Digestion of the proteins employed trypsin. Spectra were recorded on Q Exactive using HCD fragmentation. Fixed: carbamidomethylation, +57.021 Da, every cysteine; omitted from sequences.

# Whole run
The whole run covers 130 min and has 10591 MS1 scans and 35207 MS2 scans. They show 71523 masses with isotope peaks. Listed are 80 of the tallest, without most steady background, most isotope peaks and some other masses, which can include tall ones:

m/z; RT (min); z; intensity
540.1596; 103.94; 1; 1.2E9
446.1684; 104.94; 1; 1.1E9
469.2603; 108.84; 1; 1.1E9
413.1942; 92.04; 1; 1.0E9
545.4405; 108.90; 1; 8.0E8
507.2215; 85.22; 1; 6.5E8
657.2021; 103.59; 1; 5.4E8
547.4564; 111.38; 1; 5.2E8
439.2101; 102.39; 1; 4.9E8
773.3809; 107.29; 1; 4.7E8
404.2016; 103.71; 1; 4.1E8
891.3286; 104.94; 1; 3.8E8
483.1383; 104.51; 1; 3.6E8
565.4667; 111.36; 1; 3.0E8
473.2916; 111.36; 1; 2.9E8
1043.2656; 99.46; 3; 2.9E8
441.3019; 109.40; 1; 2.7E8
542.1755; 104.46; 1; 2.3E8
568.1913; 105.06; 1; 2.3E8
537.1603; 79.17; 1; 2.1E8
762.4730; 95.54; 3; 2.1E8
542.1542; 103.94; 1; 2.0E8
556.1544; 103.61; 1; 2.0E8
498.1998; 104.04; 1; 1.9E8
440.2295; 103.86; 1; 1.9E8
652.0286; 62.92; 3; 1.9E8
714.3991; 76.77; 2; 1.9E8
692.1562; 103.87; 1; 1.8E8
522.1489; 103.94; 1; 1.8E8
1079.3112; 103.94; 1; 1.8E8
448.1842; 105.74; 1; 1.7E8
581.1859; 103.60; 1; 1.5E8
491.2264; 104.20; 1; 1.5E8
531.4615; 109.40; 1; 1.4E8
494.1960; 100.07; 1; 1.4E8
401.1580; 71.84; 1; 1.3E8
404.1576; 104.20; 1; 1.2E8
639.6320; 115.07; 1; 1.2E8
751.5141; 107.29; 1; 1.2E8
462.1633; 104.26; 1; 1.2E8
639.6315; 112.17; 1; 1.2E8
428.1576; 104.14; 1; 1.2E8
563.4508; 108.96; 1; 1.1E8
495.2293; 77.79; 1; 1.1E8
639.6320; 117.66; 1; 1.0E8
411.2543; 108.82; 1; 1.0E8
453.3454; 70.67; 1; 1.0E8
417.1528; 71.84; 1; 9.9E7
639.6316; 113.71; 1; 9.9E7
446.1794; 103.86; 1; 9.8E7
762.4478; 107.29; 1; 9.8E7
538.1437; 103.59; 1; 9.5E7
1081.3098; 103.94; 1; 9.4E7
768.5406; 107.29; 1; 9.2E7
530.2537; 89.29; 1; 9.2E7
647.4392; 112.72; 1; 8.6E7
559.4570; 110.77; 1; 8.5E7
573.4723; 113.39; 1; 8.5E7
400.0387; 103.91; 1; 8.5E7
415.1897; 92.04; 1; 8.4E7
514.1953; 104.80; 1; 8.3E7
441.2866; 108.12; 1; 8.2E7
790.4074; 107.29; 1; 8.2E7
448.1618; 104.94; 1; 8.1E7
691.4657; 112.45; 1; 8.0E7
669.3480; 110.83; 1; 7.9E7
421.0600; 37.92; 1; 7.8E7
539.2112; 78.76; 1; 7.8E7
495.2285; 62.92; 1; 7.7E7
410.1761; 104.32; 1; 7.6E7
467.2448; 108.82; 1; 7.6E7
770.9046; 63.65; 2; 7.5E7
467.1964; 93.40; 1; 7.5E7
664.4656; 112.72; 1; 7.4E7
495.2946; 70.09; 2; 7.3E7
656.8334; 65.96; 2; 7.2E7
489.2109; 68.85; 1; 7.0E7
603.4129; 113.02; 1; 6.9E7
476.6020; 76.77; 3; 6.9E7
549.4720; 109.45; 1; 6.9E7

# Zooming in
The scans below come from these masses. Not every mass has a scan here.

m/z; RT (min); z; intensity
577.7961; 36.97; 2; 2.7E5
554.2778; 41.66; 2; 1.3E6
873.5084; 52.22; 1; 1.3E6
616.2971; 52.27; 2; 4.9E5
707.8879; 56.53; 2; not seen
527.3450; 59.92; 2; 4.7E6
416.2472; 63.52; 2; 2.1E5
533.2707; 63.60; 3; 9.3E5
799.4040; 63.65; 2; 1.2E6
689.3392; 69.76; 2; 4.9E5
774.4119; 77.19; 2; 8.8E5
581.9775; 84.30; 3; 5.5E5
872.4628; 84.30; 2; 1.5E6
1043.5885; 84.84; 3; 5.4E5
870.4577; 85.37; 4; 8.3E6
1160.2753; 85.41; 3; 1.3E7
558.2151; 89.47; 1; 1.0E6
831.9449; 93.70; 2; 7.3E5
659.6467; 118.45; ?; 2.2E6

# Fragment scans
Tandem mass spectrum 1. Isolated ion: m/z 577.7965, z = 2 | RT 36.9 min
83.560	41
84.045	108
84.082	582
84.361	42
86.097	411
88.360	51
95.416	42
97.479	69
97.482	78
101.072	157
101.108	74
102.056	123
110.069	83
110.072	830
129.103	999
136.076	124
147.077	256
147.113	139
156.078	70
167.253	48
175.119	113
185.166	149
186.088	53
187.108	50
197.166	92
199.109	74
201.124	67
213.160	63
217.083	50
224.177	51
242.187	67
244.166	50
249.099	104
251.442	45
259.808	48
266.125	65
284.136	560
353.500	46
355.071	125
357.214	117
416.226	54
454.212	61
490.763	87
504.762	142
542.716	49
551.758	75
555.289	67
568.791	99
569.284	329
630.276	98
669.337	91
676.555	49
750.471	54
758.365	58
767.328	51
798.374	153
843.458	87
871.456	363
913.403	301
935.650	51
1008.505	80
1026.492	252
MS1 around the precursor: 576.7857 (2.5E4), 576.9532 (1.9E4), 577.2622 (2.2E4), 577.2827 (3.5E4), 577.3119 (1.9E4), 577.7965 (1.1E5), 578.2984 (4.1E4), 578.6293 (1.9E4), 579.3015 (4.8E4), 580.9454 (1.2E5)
Proposed sequence: KLDESNALHQ
Conf.: 99%
Other possibilities: none
Marked peaks:
E-H2O immonium	84.045
K-NH3 immonium	84.082
L/I immonium	86.097
Q immonium	101.072
a1	101.108
E immonium	102.056
H immonium	110.072
y1	147.077
internal NA	186.088
internal ES	217.083
b2-H2O	224.177
b2	242.187
y2-H2O	266.125
y2	284.136
b3	357.214
b9++	504.762
parent-H2O++	568.791
parent-NH3++	569.284
y6	669.337
b7	758.365
y7	798.374
a8	843.458
b8	871.456
y8	913.403
b9	1008.505
y9	1026.492

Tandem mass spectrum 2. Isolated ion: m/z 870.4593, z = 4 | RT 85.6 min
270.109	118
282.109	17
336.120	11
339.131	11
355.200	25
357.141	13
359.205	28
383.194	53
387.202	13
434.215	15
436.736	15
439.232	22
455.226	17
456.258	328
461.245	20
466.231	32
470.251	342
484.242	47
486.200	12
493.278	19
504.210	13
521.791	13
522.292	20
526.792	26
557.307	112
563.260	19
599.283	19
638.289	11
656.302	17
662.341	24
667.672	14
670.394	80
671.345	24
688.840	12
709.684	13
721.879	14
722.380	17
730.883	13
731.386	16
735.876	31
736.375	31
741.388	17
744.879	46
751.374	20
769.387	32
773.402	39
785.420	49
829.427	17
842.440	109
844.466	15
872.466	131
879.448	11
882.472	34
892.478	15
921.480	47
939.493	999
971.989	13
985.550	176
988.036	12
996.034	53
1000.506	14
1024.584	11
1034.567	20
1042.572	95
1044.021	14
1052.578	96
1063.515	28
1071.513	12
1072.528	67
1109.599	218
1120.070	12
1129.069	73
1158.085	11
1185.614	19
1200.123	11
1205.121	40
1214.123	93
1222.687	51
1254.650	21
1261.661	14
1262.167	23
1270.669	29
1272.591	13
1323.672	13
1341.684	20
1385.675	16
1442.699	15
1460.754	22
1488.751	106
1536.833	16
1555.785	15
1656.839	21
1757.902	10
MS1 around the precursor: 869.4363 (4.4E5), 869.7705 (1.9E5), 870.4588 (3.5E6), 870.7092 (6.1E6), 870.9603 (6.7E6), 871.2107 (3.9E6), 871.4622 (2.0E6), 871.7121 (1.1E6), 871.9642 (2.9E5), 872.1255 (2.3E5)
Proposed sequence: unknown

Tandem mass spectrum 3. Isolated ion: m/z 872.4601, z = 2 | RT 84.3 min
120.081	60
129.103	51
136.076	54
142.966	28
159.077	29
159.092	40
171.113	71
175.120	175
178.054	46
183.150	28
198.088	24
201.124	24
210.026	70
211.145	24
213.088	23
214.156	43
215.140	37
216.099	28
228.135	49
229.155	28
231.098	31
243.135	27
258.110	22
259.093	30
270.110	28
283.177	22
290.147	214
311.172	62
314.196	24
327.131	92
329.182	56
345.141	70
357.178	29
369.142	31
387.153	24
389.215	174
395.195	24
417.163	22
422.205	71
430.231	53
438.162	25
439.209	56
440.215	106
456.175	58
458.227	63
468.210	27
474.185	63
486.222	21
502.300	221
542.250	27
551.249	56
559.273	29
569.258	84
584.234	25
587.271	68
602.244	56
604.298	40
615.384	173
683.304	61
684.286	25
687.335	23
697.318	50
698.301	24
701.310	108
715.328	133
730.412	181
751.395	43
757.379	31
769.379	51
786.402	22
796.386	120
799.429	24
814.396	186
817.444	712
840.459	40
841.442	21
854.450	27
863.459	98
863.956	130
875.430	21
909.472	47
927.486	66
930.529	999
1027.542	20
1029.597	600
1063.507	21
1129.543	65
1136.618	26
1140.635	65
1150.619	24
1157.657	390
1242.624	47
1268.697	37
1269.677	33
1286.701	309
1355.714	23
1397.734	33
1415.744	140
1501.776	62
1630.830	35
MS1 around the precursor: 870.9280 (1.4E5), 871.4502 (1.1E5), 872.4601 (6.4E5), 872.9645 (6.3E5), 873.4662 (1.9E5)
Proposed sequence: IGGTEEQVLSDILVDR
Conf.: 99%
Other possibilities: none
Marked peaks:
internal GT	159.077
b2	171.113
y1	175.120
internal GGT-H2O	198.088
internal LS	201.124
internal TE-H2O	213.088
internal GGT	216.099
b3	228.135
internal TE	231.098
internal EQ	258.110
internal EE	259.093
y2	290.147
b4-H2O	311.172
b4	329.182
internal GGTE	345.141
internal EQV	357.178
internal EEQ-H2O	369.142
internal EEQ	387.153
y3	389.215
internal GTEE	417.163
a5	430.231
b5-H2O	440.215
b5	458.227
internal EEQV	486.222
y4	502.300
a6	559.273
b6-H2O	569.258
b6	587.271
y5	615.384
a7	687.335
b7-H2O	697.318
b7-NH3	698.301
b7	715.328
y6	730.412
a8	786.402
b8-H2O	796.386
y7-H2O	799.429
b8	814.396
y7	817.444
parent-H2O++	863.459
parent-NH3++	863.956
b9-H2O	909.472
b9	927.486
y8	930.529
y9	1029.597
b11	1129.543
y10-NH3	1140.635
y10	1157.657
b12	1242.624
y11-H2O	1268.697
y11-NH3	1269.677
y11	1286.701
b13	1355.714
y12-H2O	1397.734
y12	1415.744
y15	1630.830

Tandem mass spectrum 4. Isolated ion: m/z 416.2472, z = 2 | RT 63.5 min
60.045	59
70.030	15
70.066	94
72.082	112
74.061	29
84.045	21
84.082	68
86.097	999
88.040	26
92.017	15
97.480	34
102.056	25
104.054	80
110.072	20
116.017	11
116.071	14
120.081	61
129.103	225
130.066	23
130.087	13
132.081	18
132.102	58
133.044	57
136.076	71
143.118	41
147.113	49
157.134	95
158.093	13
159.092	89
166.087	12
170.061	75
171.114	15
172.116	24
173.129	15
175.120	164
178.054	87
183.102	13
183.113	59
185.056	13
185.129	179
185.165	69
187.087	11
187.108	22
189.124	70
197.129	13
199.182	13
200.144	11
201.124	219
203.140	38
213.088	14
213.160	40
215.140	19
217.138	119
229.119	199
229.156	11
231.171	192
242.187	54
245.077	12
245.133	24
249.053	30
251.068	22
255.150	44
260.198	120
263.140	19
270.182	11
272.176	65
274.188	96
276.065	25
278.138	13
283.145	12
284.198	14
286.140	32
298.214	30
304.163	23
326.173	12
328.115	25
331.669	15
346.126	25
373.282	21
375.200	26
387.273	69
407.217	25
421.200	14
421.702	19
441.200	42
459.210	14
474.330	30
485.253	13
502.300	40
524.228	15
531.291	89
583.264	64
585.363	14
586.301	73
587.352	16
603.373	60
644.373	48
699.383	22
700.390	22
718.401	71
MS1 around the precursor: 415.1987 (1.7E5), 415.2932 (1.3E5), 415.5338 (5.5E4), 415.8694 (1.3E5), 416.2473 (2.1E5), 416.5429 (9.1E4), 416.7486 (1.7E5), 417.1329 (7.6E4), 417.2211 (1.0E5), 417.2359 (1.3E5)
Proposed sequence: LDETLKL
Conf.: 90%
Other possibilities: none
Marked peaks:
T immonium	74.061
E-H2O immonium	84.045
K-NH3 immonium	84.082
L/I immonium	86.097
D immonium	88.040
E immonium	102.056
y1	132.102
a2	201.124
b2	229.119
y4-NH3++	229.156
y2-H2O	242.187
y2	260.198
internal DET-H2O	328.115
internal DET	346.126
y3	373.282
b4-H2O	441.200
b4	459.210
y4	474.330
y5-H2O	585.363
y5	603.373
b6	700.390
y6	718.401

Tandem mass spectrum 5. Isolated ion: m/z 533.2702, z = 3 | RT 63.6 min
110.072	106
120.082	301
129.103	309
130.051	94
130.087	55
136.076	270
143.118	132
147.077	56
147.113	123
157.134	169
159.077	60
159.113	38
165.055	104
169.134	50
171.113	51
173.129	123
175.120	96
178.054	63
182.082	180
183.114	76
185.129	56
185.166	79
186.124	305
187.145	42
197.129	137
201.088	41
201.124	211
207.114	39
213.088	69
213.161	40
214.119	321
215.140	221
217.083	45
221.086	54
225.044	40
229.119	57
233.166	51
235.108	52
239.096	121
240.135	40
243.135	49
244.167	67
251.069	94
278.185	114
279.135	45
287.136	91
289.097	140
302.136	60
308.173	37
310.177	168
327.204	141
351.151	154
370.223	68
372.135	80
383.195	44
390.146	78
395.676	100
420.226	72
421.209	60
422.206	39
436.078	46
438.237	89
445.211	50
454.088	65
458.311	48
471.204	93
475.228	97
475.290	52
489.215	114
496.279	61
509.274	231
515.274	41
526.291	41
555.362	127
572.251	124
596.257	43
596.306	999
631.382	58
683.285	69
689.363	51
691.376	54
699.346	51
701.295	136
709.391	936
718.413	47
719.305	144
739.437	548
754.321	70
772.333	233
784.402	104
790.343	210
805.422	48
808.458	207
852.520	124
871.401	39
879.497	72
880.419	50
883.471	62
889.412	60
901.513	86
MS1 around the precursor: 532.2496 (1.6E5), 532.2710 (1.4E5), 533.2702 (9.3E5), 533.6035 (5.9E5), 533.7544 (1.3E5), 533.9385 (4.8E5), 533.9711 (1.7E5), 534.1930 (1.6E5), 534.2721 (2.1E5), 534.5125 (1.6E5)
Proposed sequence: CQTVTEAVLSAQYK
Conf.: 99%
Other possibilities: none
Marked peaks:
y1-H2O	129.103
y1-NH3	130.087
Y immonium	136.076
y2-NH3++	147.077
y1	147.113
internal SAQ	287.136
b2	289.097
internal TEA	302.136
y2	310.177
b3-H2O	372.135
b3	390.146
y3-H2O	420.226
y3-NH3	421.209
y3	438.237
b4-H2O	471.204
b4	489.215
y4	509.274
b5-H2O	572.251
y5	596.306
y6-H2O	691.376
b6-H2O	701.295
y6	709.391
b6	719.305
b7-H2O	772.333
b7	790.343
y7	808.458
b8-H2O	871.401
y8	879.497
b8	889.412

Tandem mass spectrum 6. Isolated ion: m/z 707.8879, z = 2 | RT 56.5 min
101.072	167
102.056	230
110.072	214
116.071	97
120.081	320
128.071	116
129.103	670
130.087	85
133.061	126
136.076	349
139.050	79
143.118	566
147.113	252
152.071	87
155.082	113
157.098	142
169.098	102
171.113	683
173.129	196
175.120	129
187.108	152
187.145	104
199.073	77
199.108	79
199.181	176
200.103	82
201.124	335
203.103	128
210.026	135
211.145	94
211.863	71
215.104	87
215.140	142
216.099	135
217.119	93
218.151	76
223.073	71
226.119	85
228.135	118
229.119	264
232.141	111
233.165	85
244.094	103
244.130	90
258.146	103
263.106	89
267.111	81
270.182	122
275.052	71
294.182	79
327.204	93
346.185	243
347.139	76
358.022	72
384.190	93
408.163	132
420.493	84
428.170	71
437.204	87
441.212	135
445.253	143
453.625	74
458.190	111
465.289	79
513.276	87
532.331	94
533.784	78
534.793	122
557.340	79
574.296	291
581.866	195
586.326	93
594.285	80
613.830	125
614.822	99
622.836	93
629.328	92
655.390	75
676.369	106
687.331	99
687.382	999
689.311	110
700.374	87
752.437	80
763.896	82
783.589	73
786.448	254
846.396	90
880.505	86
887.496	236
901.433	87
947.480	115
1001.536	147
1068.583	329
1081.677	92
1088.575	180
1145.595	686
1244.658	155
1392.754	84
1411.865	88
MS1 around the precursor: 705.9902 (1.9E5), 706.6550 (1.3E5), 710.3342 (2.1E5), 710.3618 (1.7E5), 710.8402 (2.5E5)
Proposed sequence: AVVGSNTVLEVNGR
Conf.: 99%
Other possibilities: none
Marked peaks:
E immonium	102.056
a2	143.118
b2	171.113
y1	175.120
internal VGS-H2O	226.119
y2	232.141
internal VGS	244.130
b3	270.182
b4	327.204
y3	346.185
y4	445.253
y5	574.296
y12-H2O++	613.830
y12++	622.836
b7	629.328
y6	687.382
y7	786.448
y8	887.496
y9	1001.536
y10	1088.575
y11	1145.595
y12	1244.658

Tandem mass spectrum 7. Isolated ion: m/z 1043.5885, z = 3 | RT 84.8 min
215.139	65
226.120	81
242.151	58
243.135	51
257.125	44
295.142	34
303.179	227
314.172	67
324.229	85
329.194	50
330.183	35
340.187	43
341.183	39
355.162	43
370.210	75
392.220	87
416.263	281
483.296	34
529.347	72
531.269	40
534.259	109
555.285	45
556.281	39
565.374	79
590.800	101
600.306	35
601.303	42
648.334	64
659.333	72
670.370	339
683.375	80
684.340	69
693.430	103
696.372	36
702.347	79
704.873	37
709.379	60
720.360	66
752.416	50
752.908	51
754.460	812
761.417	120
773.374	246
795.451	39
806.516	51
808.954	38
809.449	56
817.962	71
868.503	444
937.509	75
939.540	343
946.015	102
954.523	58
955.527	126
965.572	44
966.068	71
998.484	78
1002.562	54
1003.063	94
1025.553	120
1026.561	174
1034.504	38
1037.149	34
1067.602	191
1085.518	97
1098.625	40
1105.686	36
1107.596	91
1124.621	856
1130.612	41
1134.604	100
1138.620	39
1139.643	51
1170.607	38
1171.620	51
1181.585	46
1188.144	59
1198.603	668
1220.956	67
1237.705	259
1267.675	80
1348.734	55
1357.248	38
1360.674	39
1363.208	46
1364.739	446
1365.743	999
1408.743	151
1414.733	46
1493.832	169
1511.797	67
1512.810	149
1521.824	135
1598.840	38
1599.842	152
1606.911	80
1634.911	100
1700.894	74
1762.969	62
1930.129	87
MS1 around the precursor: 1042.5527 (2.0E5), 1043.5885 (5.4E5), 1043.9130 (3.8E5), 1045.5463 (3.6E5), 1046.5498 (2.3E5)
Proposed sequence: RM(ox)VQQNPQSLPLLLQQLGQANPQLLQR picked at isotope +1
Conf.: 90%
Other possibilities: none
Marked peaks:
internal PQ	226.120
internal LQ	242.151
internal QQ	257.125
y2	303.179
internal LPL	324.229
internal LQQ	370.210
y3	416.263
internal LLQQ	483.296
y4	529.347
b4	531.269
b9-H2O++	534.259
internal PLLLQ	565.374
b10-H2O++	590.800
b11++	648.334
b5	659.333
internal PLLLQQ	693.430
b12++	704.873
b6-CH4SO	709.379
b13-H2O++	752.416
b13-NH3++	752.908
y6	754.460
b13++	761.417
b6	773.374
y14-NH3++	795.451
b14-H2O++	808.954
b14-NH3++	809.449
b14++	817.962
y7	868.503
b16-NH3++	937.509
y8	939.540
b16++	946.015
y17++	965.572
y17++ isotope	966.068
b8	998.484
b17++	1002.562
b17++ isotope	1003.063
y9	1067.602
b9	1085.518
y10-NH3	1107.596
y10	1124.621
b20++	1130.612
b10-CH4SO	1134.604
a10	1170.607
a10 isotope	1171.620
b10-NH3	1181.585
b10	1198.603
y11	1237.705
y12-NH3	1348.734
b12	1408.743
y13	1493.832
b13	1521.824
y14	1606.911
b14	1634.911
b15	1762.969
y17	1930.129

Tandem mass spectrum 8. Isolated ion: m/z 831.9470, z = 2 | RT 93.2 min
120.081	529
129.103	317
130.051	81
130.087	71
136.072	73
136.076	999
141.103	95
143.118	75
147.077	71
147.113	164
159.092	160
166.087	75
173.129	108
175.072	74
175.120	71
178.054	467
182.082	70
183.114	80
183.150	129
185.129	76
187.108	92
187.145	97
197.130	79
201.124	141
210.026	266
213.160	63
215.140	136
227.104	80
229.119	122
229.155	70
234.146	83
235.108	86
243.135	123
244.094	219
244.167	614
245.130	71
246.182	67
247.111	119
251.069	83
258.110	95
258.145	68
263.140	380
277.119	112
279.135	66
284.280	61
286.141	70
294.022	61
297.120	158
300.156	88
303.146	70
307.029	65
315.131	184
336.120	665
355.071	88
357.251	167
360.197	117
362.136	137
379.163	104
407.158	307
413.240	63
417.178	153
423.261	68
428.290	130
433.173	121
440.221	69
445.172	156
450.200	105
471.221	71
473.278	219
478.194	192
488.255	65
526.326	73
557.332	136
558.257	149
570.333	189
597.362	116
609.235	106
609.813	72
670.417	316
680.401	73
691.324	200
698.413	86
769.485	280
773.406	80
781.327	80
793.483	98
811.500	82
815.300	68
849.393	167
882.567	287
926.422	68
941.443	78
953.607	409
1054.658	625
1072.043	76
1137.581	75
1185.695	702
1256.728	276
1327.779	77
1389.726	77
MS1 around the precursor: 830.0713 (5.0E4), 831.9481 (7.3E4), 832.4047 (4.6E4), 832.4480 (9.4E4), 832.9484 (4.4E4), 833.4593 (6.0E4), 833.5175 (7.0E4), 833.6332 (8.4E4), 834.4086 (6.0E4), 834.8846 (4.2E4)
Proposed sequence: YGDAAMTALVLEALPK
Conf.: 99%
Other possibilities: none
Marked peaks:
y1-H2O	129.103
y1-NH3	130.087
Y immonium	136.076
y1	147.113
internal AL	185.129
internal LV	213.160
internal LE-CO	215.140
internal LE	243.135
internal GDA	244.094
y2	244.167
internal DAA	258.110
internal GDAA	315.131
b3	336.120
y3	357.251
a4	379.163
b4	407.158
internal VLEA	413.240
y4	428.290
a5	450.200
b5	478.194
y5	557.332
b6	609.235
y6	670.417
y7	769.485
b8	781.327
y8	882.567
y9	953.607
y10	1054.658
y11	1185.695
y12	1256.728
y13	1327.779

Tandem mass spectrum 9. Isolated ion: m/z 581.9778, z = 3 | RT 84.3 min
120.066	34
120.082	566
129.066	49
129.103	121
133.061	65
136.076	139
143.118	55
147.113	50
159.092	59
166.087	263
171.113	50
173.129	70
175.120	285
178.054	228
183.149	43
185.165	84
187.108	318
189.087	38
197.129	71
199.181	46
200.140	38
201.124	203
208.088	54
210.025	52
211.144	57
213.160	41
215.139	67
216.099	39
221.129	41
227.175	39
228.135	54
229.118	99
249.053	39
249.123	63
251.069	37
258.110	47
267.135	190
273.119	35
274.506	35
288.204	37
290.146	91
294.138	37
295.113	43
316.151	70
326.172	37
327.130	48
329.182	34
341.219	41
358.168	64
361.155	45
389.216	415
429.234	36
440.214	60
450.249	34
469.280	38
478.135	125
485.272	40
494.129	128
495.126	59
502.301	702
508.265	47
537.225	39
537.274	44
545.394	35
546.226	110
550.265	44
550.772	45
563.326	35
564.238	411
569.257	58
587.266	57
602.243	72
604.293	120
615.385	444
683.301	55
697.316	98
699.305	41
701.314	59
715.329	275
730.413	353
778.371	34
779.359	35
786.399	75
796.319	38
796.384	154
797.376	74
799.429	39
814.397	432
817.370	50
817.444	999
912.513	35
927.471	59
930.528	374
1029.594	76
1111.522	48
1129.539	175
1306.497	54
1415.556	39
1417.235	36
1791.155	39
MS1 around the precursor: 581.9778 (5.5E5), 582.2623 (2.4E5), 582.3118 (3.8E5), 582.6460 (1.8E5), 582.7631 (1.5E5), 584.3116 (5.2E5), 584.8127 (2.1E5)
The same neutral mass as scan 3, at another charge and at about the same time. The peaks in common include scan 3's y2, y3, y4, y5, y6, y7, y8 and y9.
Proposed sequence: IGGTEEQVLSDILVDR
Conf.: 99%
Other possibilities: none
Marked peaks:
a2	143.118
b2	171.113
internal LS-CO	173.129
y1	175.120
internal VL-CO	185.165
internal IL-CO	199.181
a3	200.140
internal LS	201.124
internal VL	213.160
internal GGT	216.099
internal IL	227.175
b3	228.135
internal DI	229.118
internal EQ	258.110
y2-NH3	273.119
y2	290.146
internal LSD	316.151
b4	329.182
internal QVL	341.219
y3	389.216
internal LSDI	429.234
b5-H2O	440.214
y4-NH3	485.272
y4	502.301
b6-H2O	569.257
b6	587.266
y5	615.385
b7-H2O	697.316
b7	715.329
y6	730.413
a8	786.399
b8-H2O	796.384
b8-NH3	797.376
y7-H2O	799.429
b8	814.397
y7	817.444
y8-H2O	912.513
y8	930.528
y9	1029.594
b11-H2O	1111.522
b11	1129.539

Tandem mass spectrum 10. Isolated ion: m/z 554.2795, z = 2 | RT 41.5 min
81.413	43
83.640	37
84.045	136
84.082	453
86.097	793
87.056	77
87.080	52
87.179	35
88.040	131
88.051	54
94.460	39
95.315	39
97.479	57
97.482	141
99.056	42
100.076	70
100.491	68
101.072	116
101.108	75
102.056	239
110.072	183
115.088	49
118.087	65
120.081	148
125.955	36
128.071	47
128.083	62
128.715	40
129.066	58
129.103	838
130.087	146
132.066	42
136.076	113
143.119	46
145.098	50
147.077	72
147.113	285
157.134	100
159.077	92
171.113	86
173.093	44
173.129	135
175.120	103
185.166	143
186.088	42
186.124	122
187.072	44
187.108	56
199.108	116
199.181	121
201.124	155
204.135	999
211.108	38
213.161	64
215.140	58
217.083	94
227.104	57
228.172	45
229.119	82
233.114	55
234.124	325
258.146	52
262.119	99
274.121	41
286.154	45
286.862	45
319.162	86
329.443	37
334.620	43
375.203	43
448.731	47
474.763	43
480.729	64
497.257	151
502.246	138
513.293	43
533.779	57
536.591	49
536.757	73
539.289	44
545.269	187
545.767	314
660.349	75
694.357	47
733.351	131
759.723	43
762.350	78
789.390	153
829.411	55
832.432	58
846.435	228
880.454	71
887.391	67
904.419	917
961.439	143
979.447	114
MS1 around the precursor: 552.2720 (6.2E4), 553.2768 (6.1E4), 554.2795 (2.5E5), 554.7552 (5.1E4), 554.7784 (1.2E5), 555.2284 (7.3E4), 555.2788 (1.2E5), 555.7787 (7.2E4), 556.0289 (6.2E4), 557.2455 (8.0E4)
Proposed sequence: NFLREEDGK
Conf.: 99%
Other possibilities: none
Marked peaks:
E-H2O immonium	84.045
K-NH3 immonium	84.082
L/I immonium	86.097
a1	87.056
D immonium	88.040
K immonium	101.108
E immonium	102.056
F immonium	120.081
y1-H2O	129.103
y1-NH3	130.087
y1	147.113
y2-H2O	186.124
y2-NH3	187.108
y2	204.135
a2	234.124
b2	262.119
internal RE	286.154
y3	319.162
b3	375.203
y8++	497.257
b4-H2O	513.293
parent-H2O++	545.269
parent-NH3++	545.767
b5	660.349
y6	733.351
b6	789.390
y7-NH3	829.411
y7	846.435
b7-NH3	887.391
b7	904.419
b8	961.439

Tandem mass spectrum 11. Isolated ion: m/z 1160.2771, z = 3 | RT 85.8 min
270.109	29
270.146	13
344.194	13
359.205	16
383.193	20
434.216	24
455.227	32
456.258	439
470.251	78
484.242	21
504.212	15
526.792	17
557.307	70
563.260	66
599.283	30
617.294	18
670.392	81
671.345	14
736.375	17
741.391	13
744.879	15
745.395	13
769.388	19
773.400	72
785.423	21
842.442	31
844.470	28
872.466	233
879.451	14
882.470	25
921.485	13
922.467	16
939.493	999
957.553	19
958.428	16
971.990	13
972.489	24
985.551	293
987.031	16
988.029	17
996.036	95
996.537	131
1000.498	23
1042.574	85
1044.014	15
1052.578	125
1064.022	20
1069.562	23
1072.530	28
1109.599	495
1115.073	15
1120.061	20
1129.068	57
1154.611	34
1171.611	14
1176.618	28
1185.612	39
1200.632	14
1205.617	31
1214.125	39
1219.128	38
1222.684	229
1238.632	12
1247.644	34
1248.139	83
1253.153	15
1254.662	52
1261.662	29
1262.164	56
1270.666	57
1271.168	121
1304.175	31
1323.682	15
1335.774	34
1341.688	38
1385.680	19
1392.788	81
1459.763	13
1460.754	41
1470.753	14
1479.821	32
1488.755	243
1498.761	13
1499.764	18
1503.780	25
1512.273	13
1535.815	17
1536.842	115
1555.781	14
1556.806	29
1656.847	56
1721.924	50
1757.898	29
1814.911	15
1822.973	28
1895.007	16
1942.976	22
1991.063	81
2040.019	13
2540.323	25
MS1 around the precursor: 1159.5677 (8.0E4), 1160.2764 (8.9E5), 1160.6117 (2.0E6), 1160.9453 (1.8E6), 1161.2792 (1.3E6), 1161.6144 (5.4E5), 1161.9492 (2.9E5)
Proposed sequence: no reliable match

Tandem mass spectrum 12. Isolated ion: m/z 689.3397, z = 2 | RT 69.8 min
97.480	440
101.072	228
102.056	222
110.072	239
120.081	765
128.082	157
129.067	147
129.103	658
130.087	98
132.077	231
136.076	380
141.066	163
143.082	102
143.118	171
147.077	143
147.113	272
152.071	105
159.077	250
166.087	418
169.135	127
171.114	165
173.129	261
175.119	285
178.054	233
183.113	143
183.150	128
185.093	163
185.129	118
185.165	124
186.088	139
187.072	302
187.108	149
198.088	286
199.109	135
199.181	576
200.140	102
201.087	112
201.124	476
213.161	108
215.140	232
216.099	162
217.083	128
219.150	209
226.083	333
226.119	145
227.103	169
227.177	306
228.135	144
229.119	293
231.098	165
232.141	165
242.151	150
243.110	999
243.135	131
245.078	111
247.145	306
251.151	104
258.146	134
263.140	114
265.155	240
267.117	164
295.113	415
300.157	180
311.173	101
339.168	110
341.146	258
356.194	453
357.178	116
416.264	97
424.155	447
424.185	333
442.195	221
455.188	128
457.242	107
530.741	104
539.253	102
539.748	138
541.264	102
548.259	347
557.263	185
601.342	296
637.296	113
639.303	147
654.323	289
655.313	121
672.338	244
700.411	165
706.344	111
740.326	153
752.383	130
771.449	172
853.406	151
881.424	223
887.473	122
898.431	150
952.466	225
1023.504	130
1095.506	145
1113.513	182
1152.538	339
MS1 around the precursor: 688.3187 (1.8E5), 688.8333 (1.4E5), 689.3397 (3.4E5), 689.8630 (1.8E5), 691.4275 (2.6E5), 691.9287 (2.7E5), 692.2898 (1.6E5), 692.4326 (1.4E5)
Proposed sequence: NQLTTNPENTVF
Conf.: 99%
Other possibilities: none
Marked peaks:
Q immonium	101.072
E immonium	102.056
F immonium	120.081
y1	166.087
b2-NH3	226.083
b2	243.110
y2-H2O	247.145
y2	265.155
b3-NH3	339.168
internal NPE	341.146
b3	356.194
internal TNPE	442.195
internal NPEN	455.188
b4	457.242
b5-NH3	541.264
b6-H2O	654.323
b6-NH3	655.313
b6	672.338
y6	706.344
b8	898.431
b10-H2O	1095.506
b10	1113.513

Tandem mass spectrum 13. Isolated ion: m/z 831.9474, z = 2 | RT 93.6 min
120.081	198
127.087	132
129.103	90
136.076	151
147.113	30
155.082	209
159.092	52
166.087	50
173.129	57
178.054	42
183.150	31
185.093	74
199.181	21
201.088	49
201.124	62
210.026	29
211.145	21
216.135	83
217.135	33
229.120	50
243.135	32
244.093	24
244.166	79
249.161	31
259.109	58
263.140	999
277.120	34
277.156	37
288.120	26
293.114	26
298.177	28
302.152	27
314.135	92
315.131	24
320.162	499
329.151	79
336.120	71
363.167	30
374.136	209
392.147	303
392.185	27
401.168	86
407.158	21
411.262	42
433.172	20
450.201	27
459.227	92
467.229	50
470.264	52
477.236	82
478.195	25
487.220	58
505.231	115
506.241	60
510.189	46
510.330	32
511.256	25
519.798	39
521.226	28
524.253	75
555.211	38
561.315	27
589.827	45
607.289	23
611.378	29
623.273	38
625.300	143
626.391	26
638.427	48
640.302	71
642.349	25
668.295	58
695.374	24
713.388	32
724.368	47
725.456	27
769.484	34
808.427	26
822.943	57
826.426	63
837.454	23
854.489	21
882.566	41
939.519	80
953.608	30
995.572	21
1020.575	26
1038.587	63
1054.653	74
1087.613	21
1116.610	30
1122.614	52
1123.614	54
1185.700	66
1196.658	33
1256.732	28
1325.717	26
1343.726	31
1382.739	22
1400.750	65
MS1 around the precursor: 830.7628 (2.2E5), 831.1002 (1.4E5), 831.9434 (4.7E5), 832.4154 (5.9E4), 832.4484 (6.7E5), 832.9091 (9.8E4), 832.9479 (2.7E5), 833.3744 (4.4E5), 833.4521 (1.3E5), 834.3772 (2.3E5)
Same precursor as scan 8 and at about the same time. The peaks in common include scan 8's y1, y2, y7, y8, y9, y10, y11 and y12.
Proposed sequence: YGDAAMTALVLEALPK
Conf.: 90%
Other possibilities: none
Marked peaks:
y1-H2O	129.103
Y immonium	136.076
y1	147.113
y2	244.166
b3	336.120
b4	407.158
y4-NH3	411.262
a5	450.201
b5	478.195
y14-NH3++	713.388
y7	769.484
parent-H2O++	822.943
y8	882.566
y9	953.608
y10	1054.653
y11	1185.700
y12	1256.732

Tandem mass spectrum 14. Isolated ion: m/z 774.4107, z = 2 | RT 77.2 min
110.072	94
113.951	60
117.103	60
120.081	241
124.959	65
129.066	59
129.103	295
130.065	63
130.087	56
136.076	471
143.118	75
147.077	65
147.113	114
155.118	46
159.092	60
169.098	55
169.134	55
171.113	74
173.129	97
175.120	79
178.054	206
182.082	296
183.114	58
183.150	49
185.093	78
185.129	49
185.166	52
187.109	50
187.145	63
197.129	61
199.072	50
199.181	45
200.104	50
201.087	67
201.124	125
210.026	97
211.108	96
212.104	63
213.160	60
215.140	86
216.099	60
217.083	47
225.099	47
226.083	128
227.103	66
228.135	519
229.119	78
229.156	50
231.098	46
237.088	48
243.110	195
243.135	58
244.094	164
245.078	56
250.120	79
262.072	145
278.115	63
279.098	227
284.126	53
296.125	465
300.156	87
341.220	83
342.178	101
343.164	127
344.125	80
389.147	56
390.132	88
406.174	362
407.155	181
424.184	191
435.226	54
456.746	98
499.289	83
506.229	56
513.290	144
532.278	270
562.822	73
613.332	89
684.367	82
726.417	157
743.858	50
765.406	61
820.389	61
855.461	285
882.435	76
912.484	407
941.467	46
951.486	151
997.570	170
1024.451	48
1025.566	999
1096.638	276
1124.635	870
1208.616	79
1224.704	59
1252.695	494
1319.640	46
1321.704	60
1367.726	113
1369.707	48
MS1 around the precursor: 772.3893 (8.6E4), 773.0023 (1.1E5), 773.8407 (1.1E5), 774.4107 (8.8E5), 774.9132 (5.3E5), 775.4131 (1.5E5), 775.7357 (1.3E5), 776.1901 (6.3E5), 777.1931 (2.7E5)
Proposed sequence: VLRDELEGLVQNY
Conf.: 99%
Other possibilities: none
Marked peaks:
Y immonium	136.076
internal GL-CO	143.118
internal GL	171.113
y1	182.082
a2	185.166
b2	213.160
internal EL-CO	215.140
internal DE-CO	217.083
internal VQ	228.135
internal QN	243.110
internal EL	243.135
internal DE	245.078
y2-H2O	278.115
y2-NH3	279.098
y2	296.125
internal LEG	300.156
internal LVQ	341.220
internal VQN	342.178
y3-H2O	406.174
y3-NH3	407.155
y3	424.184
b8++	456.746
y4-NH3	506.229
b9++	513.290
b10++	562.822
b5	613.332
b6	726.417
parent-H2O++	765.406
b7	855.461
b8	912.484
a9	997.570
b9	1025.566
a10	1096.638
b10	1124.635
a11	1224.704
b11	1252.695

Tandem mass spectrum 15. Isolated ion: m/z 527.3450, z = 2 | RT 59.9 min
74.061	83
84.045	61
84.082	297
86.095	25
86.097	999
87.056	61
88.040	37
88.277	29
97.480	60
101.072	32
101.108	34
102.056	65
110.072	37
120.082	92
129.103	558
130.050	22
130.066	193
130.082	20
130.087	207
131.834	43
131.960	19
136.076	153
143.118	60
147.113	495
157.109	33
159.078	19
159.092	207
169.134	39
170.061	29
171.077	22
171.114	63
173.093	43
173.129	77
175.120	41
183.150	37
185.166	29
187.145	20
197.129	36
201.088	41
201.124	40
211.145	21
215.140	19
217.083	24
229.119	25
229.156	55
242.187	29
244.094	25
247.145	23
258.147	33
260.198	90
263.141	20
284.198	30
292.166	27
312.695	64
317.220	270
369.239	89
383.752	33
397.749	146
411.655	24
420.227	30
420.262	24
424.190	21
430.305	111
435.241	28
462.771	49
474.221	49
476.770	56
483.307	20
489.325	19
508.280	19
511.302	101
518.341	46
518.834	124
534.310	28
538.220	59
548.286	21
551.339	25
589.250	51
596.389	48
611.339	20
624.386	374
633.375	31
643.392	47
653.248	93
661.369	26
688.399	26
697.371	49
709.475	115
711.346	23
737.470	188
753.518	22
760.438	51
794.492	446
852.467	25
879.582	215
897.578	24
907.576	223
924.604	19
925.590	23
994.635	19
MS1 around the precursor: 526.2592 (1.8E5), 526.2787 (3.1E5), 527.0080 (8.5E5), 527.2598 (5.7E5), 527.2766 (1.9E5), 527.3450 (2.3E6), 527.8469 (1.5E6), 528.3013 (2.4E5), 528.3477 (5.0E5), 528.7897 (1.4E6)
Proposed sequence: RGSPLLIGIK
Conf.: 95%
Other possibilities: none
Marked peaks:
K-NH3 immonium	84.082
L/I immonium	86.097
K immonium	101.108
y1-H2O	129.103
y1-NH3	130.087
internal IG-CO	143.118
y1	147.113
internal IG	171.114
internal PL-CO	183.150
internal PL	211.145
y2-H2O	242.187
b5-H2O++	247.145
y2	260.198
internal LIG	284.198
b6++	312.695
y3	317.220
b7++	369.239
b8++	397.749
y4	430.305
a5	483.307
b5	511.302
parent-H2O++	518.341
parent-NH3++	518.834
a6	596.389
b6	624.386
a7	709.475
b7	737.470
b8	794.492
a9	879.582
y9	897.578
b9	907.576

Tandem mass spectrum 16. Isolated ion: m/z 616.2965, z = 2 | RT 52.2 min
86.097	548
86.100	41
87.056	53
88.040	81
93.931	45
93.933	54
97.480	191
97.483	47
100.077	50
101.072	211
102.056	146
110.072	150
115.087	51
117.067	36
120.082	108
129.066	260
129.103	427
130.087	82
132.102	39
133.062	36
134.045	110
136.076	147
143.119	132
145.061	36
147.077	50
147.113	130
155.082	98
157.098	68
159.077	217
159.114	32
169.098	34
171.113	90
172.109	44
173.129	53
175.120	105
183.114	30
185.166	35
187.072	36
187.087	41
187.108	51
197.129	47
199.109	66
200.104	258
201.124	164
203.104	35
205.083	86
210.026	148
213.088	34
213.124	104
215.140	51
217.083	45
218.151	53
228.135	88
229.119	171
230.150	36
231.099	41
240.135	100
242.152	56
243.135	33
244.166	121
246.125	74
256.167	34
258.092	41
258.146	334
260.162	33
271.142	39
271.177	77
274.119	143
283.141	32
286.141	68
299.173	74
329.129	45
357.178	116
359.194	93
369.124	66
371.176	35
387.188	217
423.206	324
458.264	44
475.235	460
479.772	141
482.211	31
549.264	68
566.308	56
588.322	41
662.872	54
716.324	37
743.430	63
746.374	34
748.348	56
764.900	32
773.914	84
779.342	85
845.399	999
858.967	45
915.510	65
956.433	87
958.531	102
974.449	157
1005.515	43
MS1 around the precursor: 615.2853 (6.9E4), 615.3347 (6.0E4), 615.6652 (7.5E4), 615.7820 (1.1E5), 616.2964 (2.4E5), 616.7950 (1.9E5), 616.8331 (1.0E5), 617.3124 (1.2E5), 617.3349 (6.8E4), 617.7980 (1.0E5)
Proposed sequence: TGVEPCIPCAK
Conf.: 99%
Other possibilities: none
Marked peaks:
L/I immonium	86.097
E immonium	102.056
y1-H2O	129.103
y1-NH3	130.087
y1	147.113
b2	159.077
y2-NH3	201.124
y2	218.151
a3	230.150
b3-H2O	240.135
b3	258.146
internal GVE	286.141
internal PCA	329.129
a4	359.194
internal PCI	371.176
b4	387.188
y7++	423.206
y4	475.235
y5	588.322
y6	748.348
y7	845.399
y8-H2O	956.433
y8	974.449

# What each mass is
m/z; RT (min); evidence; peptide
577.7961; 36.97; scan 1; KLDESNALHQ
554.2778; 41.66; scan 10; NFLREEDGK
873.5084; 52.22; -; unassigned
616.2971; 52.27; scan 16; TGVEPCIPCAK
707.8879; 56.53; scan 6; AVVGSNTVLEVNGR
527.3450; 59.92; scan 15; RGSPLLIGIK
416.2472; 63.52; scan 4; LDETLKL
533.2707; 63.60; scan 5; CQTVTEAVLSAQYK
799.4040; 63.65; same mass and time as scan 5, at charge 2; CQTVTEAVLSAQYK
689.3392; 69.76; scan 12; NQLTTNPENTVF
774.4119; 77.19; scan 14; VLRDELEGLVQNY
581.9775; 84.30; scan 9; IGGTEEQVLSDILVDR
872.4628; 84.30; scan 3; IGGTEEQVLSDILVDR
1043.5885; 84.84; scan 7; RM(ox)VQQNPQSLPLLLQQLGQANPQLLQR picked at isotope +1
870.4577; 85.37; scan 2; unassigned
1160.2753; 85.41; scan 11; unassigned
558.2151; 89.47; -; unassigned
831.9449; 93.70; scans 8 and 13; YGDAAMTALVLEALPK
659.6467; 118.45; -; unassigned